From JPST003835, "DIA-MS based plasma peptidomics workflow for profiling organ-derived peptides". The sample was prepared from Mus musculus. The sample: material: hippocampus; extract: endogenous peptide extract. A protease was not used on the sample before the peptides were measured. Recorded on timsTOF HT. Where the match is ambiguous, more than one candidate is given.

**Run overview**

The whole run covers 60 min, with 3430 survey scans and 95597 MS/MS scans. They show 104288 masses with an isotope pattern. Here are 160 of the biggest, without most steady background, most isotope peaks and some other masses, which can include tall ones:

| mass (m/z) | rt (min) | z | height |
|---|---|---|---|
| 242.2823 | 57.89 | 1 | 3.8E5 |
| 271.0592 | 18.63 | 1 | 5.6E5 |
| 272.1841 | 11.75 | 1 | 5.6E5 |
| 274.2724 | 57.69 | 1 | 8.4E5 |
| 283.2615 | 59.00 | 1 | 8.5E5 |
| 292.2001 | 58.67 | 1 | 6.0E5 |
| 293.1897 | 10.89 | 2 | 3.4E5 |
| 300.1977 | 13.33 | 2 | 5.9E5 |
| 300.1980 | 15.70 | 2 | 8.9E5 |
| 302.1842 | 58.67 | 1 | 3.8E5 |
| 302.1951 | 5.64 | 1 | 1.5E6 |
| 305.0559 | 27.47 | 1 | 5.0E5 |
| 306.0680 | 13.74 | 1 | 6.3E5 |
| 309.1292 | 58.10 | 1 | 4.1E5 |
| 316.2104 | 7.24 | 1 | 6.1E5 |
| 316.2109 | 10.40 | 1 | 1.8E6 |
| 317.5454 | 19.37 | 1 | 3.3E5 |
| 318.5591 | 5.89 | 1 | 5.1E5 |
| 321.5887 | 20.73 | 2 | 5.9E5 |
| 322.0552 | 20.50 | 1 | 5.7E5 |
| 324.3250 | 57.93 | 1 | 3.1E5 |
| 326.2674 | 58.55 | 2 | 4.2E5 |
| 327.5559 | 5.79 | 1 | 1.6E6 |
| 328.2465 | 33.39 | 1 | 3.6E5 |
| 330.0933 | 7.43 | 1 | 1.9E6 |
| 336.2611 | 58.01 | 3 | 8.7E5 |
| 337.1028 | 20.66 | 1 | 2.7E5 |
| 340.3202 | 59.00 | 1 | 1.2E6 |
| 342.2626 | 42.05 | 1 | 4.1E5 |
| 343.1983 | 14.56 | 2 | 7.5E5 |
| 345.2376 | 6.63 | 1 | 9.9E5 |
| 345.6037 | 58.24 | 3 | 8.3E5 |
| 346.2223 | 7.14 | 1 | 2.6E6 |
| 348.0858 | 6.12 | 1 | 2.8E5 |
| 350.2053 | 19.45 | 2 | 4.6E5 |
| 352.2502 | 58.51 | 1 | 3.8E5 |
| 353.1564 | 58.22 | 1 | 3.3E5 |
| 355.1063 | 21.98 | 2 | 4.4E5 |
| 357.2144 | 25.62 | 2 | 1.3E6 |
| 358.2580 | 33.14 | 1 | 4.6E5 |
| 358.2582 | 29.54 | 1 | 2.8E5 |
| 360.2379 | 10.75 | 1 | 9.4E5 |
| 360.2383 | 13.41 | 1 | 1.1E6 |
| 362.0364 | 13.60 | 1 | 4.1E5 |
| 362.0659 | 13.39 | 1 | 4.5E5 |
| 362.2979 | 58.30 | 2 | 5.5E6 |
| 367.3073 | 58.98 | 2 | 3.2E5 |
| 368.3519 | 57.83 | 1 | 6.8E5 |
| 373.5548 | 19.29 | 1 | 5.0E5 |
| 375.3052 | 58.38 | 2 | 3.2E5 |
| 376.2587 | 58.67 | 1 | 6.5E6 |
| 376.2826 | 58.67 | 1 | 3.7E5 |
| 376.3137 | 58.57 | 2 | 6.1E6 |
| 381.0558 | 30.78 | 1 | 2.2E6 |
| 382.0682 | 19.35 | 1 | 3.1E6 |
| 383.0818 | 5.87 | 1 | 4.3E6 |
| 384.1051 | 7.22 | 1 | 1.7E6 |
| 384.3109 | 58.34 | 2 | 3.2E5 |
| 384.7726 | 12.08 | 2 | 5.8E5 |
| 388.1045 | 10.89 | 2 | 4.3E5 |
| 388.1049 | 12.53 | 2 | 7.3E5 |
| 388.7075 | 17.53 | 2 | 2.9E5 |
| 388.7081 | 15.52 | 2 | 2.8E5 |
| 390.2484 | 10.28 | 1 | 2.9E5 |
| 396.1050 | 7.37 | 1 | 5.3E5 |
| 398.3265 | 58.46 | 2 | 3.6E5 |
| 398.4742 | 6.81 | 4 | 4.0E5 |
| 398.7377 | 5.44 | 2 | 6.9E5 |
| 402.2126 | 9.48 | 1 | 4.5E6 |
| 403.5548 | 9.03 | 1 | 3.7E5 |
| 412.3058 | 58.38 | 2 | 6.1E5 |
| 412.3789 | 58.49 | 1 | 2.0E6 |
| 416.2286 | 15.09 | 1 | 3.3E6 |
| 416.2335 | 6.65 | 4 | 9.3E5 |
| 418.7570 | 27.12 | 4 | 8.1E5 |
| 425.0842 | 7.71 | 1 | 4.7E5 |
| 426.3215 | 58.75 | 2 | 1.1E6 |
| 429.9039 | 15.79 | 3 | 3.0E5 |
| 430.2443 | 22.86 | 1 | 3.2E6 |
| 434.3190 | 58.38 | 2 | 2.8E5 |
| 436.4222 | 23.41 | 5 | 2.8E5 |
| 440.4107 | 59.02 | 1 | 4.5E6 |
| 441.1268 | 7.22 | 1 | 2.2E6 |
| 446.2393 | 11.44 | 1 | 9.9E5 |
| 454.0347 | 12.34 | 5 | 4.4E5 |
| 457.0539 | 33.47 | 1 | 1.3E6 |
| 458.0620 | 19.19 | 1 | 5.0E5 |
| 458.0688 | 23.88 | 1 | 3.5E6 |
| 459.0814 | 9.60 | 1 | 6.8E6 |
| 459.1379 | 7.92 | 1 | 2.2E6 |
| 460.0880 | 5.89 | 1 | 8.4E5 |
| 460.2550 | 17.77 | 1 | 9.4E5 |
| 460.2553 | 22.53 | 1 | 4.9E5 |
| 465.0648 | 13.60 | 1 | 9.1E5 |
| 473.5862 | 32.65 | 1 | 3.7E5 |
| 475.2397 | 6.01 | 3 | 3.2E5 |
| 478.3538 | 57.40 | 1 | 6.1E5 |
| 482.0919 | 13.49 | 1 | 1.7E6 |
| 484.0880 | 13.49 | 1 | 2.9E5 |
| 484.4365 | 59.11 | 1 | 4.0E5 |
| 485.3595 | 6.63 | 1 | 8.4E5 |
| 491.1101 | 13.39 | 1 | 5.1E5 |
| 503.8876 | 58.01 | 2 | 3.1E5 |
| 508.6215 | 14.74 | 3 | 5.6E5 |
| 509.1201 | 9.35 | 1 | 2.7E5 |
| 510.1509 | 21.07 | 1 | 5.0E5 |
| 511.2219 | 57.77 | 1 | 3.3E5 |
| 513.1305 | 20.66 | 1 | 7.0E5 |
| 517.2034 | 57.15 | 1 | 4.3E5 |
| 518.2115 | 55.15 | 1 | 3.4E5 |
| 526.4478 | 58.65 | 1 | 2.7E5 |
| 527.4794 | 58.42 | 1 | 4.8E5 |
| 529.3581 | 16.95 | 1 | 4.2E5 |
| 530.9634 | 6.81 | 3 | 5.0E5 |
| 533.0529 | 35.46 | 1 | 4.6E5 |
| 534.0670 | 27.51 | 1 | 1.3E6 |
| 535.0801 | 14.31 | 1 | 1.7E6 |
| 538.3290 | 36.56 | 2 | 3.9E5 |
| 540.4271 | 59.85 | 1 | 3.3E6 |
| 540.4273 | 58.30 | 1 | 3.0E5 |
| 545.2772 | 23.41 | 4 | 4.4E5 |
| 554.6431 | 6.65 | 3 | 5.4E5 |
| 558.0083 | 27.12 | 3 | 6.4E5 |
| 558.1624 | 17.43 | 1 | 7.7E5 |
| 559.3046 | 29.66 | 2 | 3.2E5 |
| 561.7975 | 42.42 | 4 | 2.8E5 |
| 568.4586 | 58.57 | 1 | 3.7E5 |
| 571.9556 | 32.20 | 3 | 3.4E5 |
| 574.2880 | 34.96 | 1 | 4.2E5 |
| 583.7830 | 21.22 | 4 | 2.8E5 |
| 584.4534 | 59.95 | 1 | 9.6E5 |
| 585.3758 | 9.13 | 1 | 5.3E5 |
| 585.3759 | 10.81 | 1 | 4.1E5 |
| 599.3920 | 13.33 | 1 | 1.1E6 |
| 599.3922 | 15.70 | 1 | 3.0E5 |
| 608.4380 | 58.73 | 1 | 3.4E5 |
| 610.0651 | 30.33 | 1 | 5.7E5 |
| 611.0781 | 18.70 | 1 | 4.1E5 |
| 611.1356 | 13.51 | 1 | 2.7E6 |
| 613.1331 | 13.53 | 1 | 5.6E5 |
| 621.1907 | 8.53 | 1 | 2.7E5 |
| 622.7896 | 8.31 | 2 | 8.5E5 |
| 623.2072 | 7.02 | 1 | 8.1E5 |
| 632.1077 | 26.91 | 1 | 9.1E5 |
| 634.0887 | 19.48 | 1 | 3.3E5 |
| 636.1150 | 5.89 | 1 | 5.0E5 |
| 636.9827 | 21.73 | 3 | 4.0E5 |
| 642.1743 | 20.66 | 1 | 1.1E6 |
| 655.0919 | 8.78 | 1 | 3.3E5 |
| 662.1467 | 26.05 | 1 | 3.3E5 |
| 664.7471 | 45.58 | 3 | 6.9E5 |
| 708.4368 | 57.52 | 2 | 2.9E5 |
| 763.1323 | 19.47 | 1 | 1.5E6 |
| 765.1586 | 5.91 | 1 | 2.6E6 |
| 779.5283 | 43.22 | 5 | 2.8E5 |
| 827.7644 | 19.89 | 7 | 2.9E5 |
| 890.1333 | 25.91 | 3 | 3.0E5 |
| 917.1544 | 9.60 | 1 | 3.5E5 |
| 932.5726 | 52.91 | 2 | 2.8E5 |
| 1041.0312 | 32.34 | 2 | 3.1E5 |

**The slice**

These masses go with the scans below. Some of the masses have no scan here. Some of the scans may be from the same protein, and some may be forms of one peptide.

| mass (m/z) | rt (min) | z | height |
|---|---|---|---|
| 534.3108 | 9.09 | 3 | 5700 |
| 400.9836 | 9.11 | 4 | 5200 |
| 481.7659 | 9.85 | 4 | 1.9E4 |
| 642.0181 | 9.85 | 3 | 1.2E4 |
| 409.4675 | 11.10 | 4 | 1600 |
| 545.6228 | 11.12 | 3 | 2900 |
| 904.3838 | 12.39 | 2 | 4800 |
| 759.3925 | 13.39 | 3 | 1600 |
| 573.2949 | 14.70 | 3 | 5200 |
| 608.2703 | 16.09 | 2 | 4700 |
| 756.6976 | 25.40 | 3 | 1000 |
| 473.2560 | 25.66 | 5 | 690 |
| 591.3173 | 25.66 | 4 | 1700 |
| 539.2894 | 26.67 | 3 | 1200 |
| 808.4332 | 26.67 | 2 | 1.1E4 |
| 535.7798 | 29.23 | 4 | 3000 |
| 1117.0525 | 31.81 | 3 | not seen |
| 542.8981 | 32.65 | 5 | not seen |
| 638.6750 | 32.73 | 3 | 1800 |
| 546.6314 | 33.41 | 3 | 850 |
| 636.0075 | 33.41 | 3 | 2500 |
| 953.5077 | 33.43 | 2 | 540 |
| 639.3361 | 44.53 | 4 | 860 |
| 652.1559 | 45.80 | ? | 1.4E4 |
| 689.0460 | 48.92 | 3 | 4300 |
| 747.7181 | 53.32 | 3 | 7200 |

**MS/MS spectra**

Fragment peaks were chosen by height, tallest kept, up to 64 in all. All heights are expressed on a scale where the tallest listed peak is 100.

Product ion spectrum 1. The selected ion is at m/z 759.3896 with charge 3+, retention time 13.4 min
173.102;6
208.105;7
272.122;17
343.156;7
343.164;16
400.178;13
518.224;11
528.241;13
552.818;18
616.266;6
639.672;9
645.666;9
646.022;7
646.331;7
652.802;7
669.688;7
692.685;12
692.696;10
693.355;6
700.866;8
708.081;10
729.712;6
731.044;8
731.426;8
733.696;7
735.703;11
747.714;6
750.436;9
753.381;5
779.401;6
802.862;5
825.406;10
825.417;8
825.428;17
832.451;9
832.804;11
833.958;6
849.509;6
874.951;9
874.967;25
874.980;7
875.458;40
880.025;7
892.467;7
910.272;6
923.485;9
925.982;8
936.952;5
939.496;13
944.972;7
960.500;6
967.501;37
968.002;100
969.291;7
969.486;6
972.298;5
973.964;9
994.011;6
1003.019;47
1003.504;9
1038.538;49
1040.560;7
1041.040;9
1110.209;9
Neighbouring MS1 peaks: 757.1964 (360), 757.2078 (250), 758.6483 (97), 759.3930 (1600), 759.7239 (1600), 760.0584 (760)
Rank 1: AEAAGQSSDDIKSRNSQLSLKA
Certainty: 60%
Marked peaks: 272.12 = b3 | 343.16 = b4 | 400.18 = b5 | 528.24 = b6 | 692.70 = y20^3 | 753.38 = p-H2O^3 | 779.40 = y14-NH3^2 | 874.97 = y16^2 | 967.50 = y18^2 | 994.01 = y19-H2O^2 | 1003.02 = y19^2 | 1038.54 = y20^2

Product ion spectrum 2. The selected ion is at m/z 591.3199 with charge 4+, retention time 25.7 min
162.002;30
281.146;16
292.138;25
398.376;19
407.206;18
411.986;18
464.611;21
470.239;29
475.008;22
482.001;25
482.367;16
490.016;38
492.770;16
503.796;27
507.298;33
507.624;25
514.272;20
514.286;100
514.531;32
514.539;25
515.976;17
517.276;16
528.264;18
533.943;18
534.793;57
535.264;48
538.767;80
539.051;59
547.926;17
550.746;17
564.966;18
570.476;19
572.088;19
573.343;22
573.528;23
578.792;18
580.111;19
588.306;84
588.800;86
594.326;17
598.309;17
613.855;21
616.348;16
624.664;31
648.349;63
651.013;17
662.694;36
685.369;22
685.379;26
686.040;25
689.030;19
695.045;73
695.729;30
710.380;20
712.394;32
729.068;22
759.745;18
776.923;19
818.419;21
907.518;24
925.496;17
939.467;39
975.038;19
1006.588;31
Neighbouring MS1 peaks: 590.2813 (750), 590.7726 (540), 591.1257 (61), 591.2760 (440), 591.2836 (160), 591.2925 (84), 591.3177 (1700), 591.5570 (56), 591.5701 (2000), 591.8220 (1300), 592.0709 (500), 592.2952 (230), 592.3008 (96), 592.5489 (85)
Rank 1: PHATQLYQHVPEKRWPIVY
Certainty: 90%
Marked peaks: 281.15 = y2 | 407.21 = b4 | 470.24 = b8^2 | 535.26 = b5 | 538.77 = b9^2 | 588.31 = b10^2 | 594.33 = y9^2 | 624.66 = b15^3 | 648.35 = b6 | 712.39 = y11^2 | 939.47 = b8

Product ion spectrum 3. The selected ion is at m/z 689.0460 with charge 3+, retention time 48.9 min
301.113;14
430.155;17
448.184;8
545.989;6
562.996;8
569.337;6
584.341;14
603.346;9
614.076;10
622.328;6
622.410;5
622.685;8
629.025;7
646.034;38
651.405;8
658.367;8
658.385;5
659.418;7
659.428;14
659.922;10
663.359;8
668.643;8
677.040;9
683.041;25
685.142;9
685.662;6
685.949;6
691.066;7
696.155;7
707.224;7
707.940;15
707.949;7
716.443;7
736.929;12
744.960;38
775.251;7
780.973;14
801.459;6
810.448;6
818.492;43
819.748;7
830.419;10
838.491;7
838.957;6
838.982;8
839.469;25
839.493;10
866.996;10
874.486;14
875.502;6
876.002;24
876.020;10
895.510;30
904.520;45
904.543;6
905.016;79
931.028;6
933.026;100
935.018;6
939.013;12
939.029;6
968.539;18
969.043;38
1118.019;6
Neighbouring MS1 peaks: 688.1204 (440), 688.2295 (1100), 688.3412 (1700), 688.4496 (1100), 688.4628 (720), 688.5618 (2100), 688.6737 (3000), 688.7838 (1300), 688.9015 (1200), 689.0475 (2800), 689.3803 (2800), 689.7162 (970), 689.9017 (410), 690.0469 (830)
Rank 1: [Acetyl]-SAGGDFGNPLRKFKLVFLG
Certainty: 99%
Marked peaks: 301.11 = int AGGD | 430.16 = b5 | 603.35 = y16^3 | 646.03 = y18^3 | 659.42 = y6-NH3 | 659.43 = y11^2 | 683.04 = p-H2O^3 | 707.94 = y12-NH3^2 | 716.44 = y12^2 | 744.96 = y13^2 | 818.49 = y14^2 | 867.00 = y15-H2O^2 | 876.00 = y15^2 | 895.51 = y16-H2O^2 | 904.52 = y16^2 | 905.02 = y16^2 13C | 933.03 = y17^2 | 939.01 = b17^2 | 968.54 = y18^2 | 969.04 = y18^2 13C

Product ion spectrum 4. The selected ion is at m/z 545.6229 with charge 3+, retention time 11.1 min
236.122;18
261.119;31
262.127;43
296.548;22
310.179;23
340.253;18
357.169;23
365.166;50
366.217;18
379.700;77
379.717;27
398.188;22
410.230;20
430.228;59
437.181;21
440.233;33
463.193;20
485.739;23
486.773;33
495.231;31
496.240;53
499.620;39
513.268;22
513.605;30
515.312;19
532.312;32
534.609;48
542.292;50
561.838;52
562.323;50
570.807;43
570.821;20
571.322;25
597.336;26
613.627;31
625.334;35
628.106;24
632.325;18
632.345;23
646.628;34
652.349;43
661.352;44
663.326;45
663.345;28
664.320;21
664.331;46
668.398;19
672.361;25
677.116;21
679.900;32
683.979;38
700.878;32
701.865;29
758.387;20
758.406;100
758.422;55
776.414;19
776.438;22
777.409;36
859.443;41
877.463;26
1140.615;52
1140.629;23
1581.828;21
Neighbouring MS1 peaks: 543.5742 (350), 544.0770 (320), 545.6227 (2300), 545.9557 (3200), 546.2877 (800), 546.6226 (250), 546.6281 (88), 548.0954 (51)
Rank 1: PHPYPALTPEQKKE
Certainty: 99%
Marked peaks: 379.70 = y6^2 | 430.23 = y7^2 | 486.77 = y8^2 | 495.23 = b4 | 532.31 = y4 | 570.82 = y10^2 | 571.32 = y10^2 13C | 652.35 = y11^2 | 661.35 = y5 | 663.33 = b6 | 700.88 = y12^2 | 758.41 = y6 | 776.41 = b7 | 859.44 = y7 | 877.46 = b8 | 1140.63 = y10

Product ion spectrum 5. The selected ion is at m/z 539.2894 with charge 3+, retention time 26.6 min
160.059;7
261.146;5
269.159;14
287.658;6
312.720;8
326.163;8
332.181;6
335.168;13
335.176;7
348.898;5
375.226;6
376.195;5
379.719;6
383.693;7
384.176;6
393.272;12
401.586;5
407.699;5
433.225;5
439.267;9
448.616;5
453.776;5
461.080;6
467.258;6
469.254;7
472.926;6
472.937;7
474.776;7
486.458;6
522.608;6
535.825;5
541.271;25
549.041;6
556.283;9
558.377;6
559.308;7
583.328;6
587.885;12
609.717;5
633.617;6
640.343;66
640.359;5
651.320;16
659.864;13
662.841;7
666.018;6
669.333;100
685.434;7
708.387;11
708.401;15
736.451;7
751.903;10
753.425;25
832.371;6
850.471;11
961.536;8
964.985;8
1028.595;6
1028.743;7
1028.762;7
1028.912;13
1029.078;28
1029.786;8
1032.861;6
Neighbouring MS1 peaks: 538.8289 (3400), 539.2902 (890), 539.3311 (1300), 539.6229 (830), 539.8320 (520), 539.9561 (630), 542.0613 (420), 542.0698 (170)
Rank 1: [Acetyl]-ASPSRQPPLGGSGLLH
Certainty: 99%
Marked peaks: 269.16 = y2 | 326.16 = b6-H2O^2 | 335.17 = b6^2 | 383.69 = b7^2 | 439.27 = y4 | 469.25 = int PSRQ | 541.27 = b5 | 583.33 = y6 | 640.34 = y7 | 651.32 = b6-H2O | 659.86 = y13^2 | 669.33 = b6 | 708.39 = y14^2 | 751.90 = y15^2 | 753.43 = y8 | 850.47 = y9

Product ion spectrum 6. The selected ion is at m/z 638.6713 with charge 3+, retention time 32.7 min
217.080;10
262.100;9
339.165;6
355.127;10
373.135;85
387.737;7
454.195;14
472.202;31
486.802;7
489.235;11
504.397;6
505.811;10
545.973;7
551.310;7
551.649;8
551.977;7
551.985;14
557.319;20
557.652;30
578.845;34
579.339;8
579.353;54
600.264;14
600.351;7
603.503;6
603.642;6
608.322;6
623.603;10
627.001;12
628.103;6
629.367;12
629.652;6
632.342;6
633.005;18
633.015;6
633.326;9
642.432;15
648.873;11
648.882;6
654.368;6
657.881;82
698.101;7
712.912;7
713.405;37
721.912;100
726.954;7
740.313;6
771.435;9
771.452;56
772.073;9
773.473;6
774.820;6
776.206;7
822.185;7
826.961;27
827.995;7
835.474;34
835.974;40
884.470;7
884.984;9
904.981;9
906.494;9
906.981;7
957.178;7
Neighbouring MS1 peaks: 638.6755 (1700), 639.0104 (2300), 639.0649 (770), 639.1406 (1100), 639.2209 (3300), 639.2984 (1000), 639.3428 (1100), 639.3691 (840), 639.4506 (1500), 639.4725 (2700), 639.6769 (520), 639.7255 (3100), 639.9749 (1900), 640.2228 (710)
Rank 1: DEQVQGTPSKAMLRLLQ
Certainty: 99%
Marked peaks: 217.08 = a2 | 355.13 = b3-H2O | 373.14 = b3 | 454.20 = b4-H2O | 472.20 = b4 | 486.80 = y8^2 | 557.32 = y15^3 | 557.65 = y15^3 13C | 578.85 = y10^2 | 600.26 = b5 | 629.37 = y11^2 | 633.01 = p-NH3^3 | 642.43 = y5 | 648.87 = y12-H2O^2 | 657.88 = y12^2 | 712.91 = y13-H2O^2 | 713.41 = y13-NH3^2 | 721.91 = y13^2 | 740.31 = b7-H2O | 771.45 = y14^2 | 773.47 = y6 | 826.96 = y15-NH3^2 | 835.47 = y15^2 | 835.97 = y15^2 13C | 884.47 = b16^2

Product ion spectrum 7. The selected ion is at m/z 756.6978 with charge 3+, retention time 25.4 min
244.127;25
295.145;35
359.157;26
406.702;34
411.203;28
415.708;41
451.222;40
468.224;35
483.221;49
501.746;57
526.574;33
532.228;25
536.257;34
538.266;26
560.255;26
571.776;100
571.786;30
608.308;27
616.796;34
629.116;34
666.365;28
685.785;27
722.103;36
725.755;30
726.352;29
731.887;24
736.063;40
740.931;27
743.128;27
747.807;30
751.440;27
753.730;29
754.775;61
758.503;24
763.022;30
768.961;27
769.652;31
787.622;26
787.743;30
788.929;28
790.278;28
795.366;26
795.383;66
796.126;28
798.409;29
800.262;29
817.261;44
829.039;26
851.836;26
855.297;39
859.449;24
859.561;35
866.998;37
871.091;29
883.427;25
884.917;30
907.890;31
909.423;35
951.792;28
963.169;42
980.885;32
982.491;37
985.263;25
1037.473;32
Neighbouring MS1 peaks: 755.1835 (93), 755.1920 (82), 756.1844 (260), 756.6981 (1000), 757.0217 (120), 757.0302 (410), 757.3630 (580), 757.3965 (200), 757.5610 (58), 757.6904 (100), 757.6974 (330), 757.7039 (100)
Rank 1: TAAANAASTAATSAAQNAFKGNQM
Certainty: 60%
Marked peaks: 244.13 = b3 | 411.20 = b5-H2O | 483.22 = b6-NH3 | 560.26 = y5-NH3 | 795.38 = y7 | 883.43 = b11-H2O | 884.92 = y18^2 | 909.42 = y8 | 1037.47 = y9

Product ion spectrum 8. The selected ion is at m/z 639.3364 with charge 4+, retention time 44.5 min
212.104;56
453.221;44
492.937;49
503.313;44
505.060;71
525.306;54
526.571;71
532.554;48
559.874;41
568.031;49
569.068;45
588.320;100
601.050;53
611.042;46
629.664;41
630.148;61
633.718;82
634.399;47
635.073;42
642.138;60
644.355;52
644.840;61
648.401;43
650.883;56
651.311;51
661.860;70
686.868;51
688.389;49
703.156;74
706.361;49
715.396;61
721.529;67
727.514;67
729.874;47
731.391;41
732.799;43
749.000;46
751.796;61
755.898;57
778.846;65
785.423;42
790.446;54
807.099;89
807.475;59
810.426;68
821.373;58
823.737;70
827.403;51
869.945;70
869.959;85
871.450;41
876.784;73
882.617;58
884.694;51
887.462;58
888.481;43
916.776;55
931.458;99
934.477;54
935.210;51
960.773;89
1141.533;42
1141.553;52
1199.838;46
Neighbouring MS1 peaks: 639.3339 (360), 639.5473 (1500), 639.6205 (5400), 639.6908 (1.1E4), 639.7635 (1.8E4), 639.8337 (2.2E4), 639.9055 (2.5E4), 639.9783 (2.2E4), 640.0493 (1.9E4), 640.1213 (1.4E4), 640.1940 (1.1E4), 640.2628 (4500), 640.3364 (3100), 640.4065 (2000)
Rank 1: KSLGMAVEDLVAAKLVYDSWSSGK
Certainty: 90%
Marked peaks: 588.32 = b6 | 651.31 = y6 | 706.36 = y13^2 | 755.90 = y14^2 | 869.96 = y16^2 | 931.46 = b9 | 934.48 = y17^2 | 1141.55 = y10

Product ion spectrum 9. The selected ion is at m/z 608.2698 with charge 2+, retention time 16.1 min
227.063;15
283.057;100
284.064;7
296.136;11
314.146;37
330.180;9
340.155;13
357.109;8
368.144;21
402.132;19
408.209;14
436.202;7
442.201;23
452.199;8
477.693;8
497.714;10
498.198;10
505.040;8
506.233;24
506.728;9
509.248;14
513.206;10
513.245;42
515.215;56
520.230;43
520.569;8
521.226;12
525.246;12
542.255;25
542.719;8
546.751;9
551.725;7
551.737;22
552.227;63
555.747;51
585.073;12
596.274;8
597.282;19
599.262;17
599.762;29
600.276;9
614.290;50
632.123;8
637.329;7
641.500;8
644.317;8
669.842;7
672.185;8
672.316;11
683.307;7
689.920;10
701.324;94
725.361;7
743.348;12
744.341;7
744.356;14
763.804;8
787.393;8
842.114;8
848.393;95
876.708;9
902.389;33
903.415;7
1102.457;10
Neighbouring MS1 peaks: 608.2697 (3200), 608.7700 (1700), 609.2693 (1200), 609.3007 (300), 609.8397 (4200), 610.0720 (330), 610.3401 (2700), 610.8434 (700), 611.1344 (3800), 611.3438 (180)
Rank 1: unidentified

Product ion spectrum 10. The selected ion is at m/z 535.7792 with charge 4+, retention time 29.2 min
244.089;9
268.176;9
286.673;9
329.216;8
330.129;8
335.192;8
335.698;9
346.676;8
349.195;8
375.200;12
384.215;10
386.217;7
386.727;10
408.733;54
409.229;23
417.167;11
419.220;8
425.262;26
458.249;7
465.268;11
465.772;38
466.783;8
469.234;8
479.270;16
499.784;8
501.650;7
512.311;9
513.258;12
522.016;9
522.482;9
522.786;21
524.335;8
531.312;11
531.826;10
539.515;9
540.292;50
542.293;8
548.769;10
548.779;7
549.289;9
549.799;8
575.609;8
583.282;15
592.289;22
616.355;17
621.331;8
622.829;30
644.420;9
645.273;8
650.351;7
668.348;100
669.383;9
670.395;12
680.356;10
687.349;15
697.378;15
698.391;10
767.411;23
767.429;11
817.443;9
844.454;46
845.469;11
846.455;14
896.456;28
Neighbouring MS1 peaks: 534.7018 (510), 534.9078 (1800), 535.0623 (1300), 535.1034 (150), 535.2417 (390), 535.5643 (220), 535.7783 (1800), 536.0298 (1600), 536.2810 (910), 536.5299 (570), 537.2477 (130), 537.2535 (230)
Rank 1: [Acetyl]-MKRAPAFLSAEEVQDHLR
Certainty: 99%
Marked peaks: 330.13 = int AEE | 349.20 = b6^2 | 375.20 = y6-H2O^2 | 384.22 = y6^2 | 425.26 = y3 | 458.25 = b3 | 479.27 = b8^2 | 513.26 = y8^2 | 522.79 = b9^2 | 540.29 = y4 | 548.77 = y9^2 | 549.29 = b10-H2O^2 | 549.80 = b10-NH3^2 | 583.28 = y10-H2O^2 | 592.29 = y10^2 | 622.83 = b11^2 | 668.35 = y5 | 669.38 = a6 | 680.36 = b6-NH3 | 687.35 = b12^2 | 697.38 = b6 | 767.41 = y6 | 844.45 = b7 | 896.46 = y7

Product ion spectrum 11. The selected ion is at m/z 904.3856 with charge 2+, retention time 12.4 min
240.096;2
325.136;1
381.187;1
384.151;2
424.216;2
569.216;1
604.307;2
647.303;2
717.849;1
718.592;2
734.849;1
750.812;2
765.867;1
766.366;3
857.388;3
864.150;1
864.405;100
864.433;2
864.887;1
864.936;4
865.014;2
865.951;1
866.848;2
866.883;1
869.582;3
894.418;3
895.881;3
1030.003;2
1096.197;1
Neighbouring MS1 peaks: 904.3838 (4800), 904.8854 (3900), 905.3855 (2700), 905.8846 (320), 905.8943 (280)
Rank 1: no reliable match

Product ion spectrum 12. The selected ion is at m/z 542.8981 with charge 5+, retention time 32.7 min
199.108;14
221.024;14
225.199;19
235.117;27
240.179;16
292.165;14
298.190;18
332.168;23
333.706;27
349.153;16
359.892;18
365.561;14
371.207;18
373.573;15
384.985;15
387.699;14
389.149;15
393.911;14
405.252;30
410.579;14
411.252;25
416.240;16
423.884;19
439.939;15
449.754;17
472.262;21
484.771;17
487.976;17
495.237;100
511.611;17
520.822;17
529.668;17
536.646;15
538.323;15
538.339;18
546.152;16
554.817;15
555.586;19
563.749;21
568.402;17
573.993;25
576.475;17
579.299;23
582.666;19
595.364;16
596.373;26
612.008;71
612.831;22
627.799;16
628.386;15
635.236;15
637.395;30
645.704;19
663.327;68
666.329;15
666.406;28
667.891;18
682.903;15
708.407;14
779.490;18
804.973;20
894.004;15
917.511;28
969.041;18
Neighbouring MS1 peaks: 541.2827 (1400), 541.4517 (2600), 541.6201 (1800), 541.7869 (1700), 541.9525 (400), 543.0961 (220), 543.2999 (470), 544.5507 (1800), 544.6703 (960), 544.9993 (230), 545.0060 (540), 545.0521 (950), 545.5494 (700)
Relative to scan 4, the neutral mass is about 1075.61 Da heavier. The peaks in common include scan 4's b4 and b6. Moved by the same mass, divided by the ion's charge: scan 4's y6^2 to 917.51 (y16^2 here).
Rank 1: PHPYPALTPEQKKELSDIAHRIVA
Certainty: 90%
Marked peaks: 235.12 = b2 | 298.19 = y5^2 | 332.17 = b3 | 333.71 = y6^2 | 495.24 = b4 | 536.65 = y14^3 | 595.36 = y5 | 612.01 = y16^3 | 645.70 = y17^3 | 663.33 = b6 | 666.41 = y6 | 779.49 = y7 | 917.51 = y16^2

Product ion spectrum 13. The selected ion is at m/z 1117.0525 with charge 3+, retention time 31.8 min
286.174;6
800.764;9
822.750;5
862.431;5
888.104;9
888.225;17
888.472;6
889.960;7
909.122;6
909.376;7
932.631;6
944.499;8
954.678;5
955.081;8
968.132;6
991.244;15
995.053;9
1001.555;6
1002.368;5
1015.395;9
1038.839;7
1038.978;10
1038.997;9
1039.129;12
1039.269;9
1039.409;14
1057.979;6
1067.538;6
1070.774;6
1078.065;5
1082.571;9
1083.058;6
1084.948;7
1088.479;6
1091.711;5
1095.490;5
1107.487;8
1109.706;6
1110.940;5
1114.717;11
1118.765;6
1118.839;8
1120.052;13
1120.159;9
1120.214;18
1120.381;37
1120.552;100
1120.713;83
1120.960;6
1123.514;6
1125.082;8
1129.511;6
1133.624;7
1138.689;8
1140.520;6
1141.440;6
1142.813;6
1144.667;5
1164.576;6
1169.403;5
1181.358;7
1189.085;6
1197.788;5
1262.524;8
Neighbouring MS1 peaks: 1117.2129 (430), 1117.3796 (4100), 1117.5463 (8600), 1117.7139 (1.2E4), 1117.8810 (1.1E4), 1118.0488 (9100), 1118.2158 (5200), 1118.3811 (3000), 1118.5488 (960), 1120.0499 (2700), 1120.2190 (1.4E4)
Rank 1: unassigned

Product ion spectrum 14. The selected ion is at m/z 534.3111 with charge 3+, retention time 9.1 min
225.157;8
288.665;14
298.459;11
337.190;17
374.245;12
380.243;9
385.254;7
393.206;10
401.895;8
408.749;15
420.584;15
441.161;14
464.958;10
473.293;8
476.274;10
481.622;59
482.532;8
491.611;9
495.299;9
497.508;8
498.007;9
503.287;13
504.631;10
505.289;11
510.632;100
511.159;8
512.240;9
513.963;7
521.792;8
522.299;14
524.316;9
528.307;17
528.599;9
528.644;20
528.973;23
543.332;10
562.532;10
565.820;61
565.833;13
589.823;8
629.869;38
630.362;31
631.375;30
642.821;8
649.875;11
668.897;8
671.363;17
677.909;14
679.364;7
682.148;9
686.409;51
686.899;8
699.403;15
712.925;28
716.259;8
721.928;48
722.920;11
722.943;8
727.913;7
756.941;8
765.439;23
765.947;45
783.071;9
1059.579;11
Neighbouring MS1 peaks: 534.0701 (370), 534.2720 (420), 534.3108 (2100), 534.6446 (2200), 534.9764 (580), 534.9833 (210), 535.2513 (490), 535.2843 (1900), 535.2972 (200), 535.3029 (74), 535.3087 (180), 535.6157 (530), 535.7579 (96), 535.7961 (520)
Rank 1: ASALKAWGGKKENLK
Certainty: 99%
Marked peaks: 374.25 = y3 | 380.24 = y6^2 | 408.75 = y7^2 | 481.62 = y13^3 | 503.29 = y4 | 510.63 = y14^3 | 521.79 = y9-NH3^2 | 524.32 = b6-H2O | 528.31 = p-H2O^3 | 528.64 = p-NH3^3 | 565.82 = y10^2 | 629.87 = y11^2 | 631.38 = y5 | 671.36 = b13^2 | 677.91 = y12-NH3^2 | 686.41 = y12^2 | 712.93 = y13-H2O^2 | 721.93 = y13^2 | 727.91 = b14^2 | 756.94 = y14-NH3^2 | 765.44 = y14^2 | 1059.58 = y9

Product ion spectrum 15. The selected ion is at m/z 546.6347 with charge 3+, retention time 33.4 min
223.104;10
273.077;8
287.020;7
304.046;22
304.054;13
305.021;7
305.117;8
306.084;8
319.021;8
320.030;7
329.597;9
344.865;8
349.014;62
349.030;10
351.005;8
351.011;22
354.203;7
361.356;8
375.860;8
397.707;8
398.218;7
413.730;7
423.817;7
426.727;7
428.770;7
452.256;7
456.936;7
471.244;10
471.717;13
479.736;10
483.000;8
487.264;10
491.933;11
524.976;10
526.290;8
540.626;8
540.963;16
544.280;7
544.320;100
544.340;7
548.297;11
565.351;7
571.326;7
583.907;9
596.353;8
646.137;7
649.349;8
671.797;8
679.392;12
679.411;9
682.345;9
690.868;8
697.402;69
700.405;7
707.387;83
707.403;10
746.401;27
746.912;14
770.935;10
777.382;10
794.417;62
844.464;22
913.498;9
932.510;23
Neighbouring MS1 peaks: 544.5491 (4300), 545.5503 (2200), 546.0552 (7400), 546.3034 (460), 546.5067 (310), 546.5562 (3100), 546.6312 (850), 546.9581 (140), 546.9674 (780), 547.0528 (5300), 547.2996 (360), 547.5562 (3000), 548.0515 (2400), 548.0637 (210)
Rank 1: KPWALTFSYGRALQ
Certainty: 90%
Marked peaks: 397.71 = y7^2 | 413.73 = b7-H2O^2 | 471.24 = y8^2 | 540.63 = p-H2O^3 | 540.96 = p-NH3^3 | 544.32 = y5 | 596.35 = b5 | 679.39 = b6-H2O | 697.40 = b6 | 707.39 = y6 | 746.40 = b13^2 | 777.38 = y7-NH3 | 794.42 = y7 | 844.46 = b7 | 913.50 = b8-H2O

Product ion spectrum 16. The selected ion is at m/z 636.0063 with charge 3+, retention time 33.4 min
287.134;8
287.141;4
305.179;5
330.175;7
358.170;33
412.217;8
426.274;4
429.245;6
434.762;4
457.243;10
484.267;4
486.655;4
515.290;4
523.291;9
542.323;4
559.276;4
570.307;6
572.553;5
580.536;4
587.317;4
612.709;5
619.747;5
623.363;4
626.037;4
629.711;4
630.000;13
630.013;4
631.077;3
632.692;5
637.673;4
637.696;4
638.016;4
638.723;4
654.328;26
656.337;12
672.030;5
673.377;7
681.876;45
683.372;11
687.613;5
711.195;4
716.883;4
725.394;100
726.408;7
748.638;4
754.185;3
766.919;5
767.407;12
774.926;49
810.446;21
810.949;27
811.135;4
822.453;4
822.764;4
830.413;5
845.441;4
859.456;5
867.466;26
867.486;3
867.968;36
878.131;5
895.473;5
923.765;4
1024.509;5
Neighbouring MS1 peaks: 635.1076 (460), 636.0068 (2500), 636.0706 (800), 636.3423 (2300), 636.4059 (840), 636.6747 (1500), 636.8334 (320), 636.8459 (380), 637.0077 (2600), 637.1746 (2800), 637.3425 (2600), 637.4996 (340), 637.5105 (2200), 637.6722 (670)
Rank 1: ATNAVSPLKEQIMAFASK
Certainty: 99%
Marked peaks: 287.13 = b3 | 305.18 = y3 | 330.18 = a4 | 358.17 = b4 | 426.27 = int SPLK | 429.25 = a5 | 457.24 = b5 | 523.29 = y5 | 570.31 = b11^2 | 630.00 = p-H2O^3 | 654.33 = y6 | 681.88 = y12^2 | 683.37 = b13-H2O^2 | 716.88 = y13-NH3^2 | 725.39 = y13^2 | 767.41 = y7 | 774.93 = y14^2 | 810.45 = y15^2 | 810.95 = y15^2 13C | 867.47 = y16^2 | 867.97 = y16^2 13C | 895.47 = y8 | 1024.51 = y9

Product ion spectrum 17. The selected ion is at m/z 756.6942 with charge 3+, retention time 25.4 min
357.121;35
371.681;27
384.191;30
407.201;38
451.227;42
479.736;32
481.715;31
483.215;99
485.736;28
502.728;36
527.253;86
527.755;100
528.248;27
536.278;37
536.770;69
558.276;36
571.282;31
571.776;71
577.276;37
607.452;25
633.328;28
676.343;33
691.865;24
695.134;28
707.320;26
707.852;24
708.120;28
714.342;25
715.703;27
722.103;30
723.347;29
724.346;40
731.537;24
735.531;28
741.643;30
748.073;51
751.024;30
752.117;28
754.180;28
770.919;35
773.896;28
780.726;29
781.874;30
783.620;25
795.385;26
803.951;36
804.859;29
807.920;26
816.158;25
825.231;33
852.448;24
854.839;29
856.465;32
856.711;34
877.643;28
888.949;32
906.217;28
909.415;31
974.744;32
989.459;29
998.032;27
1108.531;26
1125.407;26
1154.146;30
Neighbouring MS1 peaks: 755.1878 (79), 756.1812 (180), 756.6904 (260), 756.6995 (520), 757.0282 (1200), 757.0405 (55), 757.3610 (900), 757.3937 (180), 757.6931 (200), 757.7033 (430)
Rank 1: TAAANAASTAATSAAQNAFKGNQM
Certainty: 90%
Marked peaks: 483.22 = b6-NH3 | 571.28 = b7 | 577.28 = y5 | 707.32 = y6-NH3 | 724.35 = y6 | 751.02 = p-NH3^3 | 795.39 = y7 | 909.42 = y8 | 1108.53 = y10

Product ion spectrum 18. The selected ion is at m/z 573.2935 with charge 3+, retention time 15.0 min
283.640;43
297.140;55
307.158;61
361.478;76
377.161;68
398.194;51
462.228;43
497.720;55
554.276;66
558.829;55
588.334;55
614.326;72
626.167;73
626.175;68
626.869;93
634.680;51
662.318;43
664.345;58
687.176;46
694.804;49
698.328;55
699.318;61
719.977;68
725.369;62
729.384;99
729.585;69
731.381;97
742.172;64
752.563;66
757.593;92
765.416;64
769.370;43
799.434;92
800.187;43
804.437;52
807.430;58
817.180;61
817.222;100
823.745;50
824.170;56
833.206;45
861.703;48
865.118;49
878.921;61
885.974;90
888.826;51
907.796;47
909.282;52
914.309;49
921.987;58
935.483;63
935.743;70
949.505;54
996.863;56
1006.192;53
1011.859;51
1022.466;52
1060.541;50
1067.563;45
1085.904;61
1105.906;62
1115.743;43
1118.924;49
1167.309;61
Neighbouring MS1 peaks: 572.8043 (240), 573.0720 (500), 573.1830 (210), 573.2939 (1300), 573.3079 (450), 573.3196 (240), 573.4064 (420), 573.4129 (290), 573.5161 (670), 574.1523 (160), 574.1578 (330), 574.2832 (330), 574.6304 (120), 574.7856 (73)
Rank 1: no reliable match

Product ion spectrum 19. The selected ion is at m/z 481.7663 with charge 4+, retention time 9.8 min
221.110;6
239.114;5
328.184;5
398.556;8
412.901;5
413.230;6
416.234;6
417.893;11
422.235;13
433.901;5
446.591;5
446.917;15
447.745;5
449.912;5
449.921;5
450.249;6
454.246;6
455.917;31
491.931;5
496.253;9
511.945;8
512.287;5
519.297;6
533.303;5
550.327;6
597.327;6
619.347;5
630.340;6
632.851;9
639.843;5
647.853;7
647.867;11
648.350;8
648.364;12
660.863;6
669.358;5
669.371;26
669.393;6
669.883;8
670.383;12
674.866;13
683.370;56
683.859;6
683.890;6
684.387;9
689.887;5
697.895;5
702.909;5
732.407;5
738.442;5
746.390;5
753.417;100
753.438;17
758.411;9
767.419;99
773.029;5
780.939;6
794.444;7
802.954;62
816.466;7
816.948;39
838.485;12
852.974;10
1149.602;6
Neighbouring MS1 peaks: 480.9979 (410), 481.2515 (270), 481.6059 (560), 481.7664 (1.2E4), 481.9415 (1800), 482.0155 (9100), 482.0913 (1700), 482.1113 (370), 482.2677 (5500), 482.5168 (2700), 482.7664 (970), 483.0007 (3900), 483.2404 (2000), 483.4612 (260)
Rank 1: THTRVSVQRTQAPAVATT
Certainty: 99%
Marked peaks: 221.11 = y2 | 239.11 = b2 | 422.24 = y16^4 | 455.92 = b12^3 | 496.25 = b4 | 511.95 = b14^3 | 533.30 = b9^2 | 630.34 = y7 | 647.85 = b11^2 | 648.35 = b11^2 13C | 674.87 = b12-NH3^2 | 683.37 = b12^2 | 758.41 = y8 | 767.42 = b14^2 | 816.95 = b15^2 | 1149.60 = b10-NH3

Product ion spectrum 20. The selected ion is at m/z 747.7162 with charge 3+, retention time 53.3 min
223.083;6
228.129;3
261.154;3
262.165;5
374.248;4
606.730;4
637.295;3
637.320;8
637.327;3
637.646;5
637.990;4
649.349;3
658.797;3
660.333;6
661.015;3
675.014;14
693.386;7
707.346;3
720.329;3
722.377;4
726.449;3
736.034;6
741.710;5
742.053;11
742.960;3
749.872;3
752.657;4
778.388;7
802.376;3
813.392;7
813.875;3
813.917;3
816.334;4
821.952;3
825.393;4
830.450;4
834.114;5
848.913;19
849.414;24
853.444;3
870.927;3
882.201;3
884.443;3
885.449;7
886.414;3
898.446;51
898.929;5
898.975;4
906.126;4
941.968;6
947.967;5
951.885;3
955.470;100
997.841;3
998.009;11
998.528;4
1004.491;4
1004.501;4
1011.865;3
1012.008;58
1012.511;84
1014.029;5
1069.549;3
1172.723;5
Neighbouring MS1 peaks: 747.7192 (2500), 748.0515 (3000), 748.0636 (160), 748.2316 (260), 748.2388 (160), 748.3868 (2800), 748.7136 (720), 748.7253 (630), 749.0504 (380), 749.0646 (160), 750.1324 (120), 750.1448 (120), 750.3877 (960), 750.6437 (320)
Rank 1: IFLLGHDIDFGHMEAVNLLS
Certainty: 90%
Marked peaks: 374.25 = b3 | 741.71 = p-H2O^3 | 742.05 = p-NH3^3 | 813.39 = b14^2 | 848.91 = b15^2 | 849.41 = y15^2 | 898.45 = b16^2 | 955.47 = b17^2 | 1012.01 = b18^2 | 1012.51 = b18^2 13C

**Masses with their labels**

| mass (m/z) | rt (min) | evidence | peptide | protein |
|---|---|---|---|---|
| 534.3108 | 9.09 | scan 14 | ASALKAWGGKKENLK | Aldoa |
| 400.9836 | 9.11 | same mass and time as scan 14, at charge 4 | ASALKAWGGKKENLK | Aldoa |
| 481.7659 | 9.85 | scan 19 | THTRVSVQRTQAPAVATT | Rps2 |
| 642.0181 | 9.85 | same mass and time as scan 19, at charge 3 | THTRVSVQRTQAPAVATT | Rps2 |
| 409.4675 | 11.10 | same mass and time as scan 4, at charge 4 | PHPYPALTPEQKKE | Aldoa |
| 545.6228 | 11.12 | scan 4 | PHPYPALTPEQKKE | Aldoa |
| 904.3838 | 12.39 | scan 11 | unassigned | - |
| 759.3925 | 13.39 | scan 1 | AEAAGQSSDDIKSRNSQLSLKA (uncertain) | Wipf3, if the peptide is right |
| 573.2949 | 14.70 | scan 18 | unassigned | - |
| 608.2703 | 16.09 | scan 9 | unassigned | - |
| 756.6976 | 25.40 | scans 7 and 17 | TAAANAASTAATSAAQNAFKGNQM | Scamp1 |
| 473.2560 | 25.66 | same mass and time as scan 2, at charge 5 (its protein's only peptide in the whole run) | PHATQLYQHVPEKRWPIVY | Hdac11 (rests on one peptide) |
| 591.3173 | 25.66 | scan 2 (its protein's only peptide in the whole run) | PHATQLYQHVPEKRWPIVY | Hdac11 (rests on one peptide) |
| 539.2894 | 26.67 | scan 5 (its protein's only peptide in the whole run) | [Acetyl]-ASPSRQPPLGGSGLLH | Lysmd1 (rests on one peptide) |
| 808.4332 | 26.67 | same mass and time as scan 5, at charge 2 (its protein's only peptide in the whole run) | [Acetyl]-ASPSRQPPLGGSGLLH | Lysmd1 (rests on one peptide) |
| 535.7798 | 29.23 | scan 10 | [Acetyl]-MKRAPAFLSAEEVQDHLR | Crym |
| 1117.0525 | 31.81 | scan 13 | unassigned | - |
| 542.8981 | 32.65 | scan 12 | PHPYPALTPEQKKELSDIAHRIVA | Aldoa |
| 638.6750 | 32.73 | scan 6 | DEQVQGTPSKAMLRLLQ | Pcsk1 |
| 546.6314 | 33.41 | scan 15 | KPWALTFSYGRALQ | Aldoa |
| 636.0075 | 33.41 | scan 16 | ATNAVSPLKEQIMAFASK | Coq6 |
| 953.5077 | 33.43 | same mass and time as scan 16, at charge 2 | ATNAVSPLKEQIMAFASK | Coq6 |
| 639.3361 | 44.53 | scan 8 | KSLGMAVEDLVAAKLVYDSWSSGK | Crym |
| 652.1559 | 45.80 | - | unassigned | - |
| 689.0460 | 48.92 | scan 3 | [Acetyl]-SAGGDFGNPLRKFKLVFLG | Rab6a (or a close relative) |
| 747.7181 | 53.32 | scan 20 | IFLLGHDIDFGHMEAVNLLS | Ap2a1 (or a close relative) |

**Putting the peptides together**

- Scans 4, 12, 14 and 15: 4 peptides of Fructose-bisphosphate aldolase A (Aldoa, P05064). These scans cover residues 2-25 and 294-322 of its 364 residues.
- Scans 8 and 10: 2 peptides of Ketimine reductase mu-crystallin (Crym, O54983). These scans cover residues 1-18 and 290-313 of its 313 residues.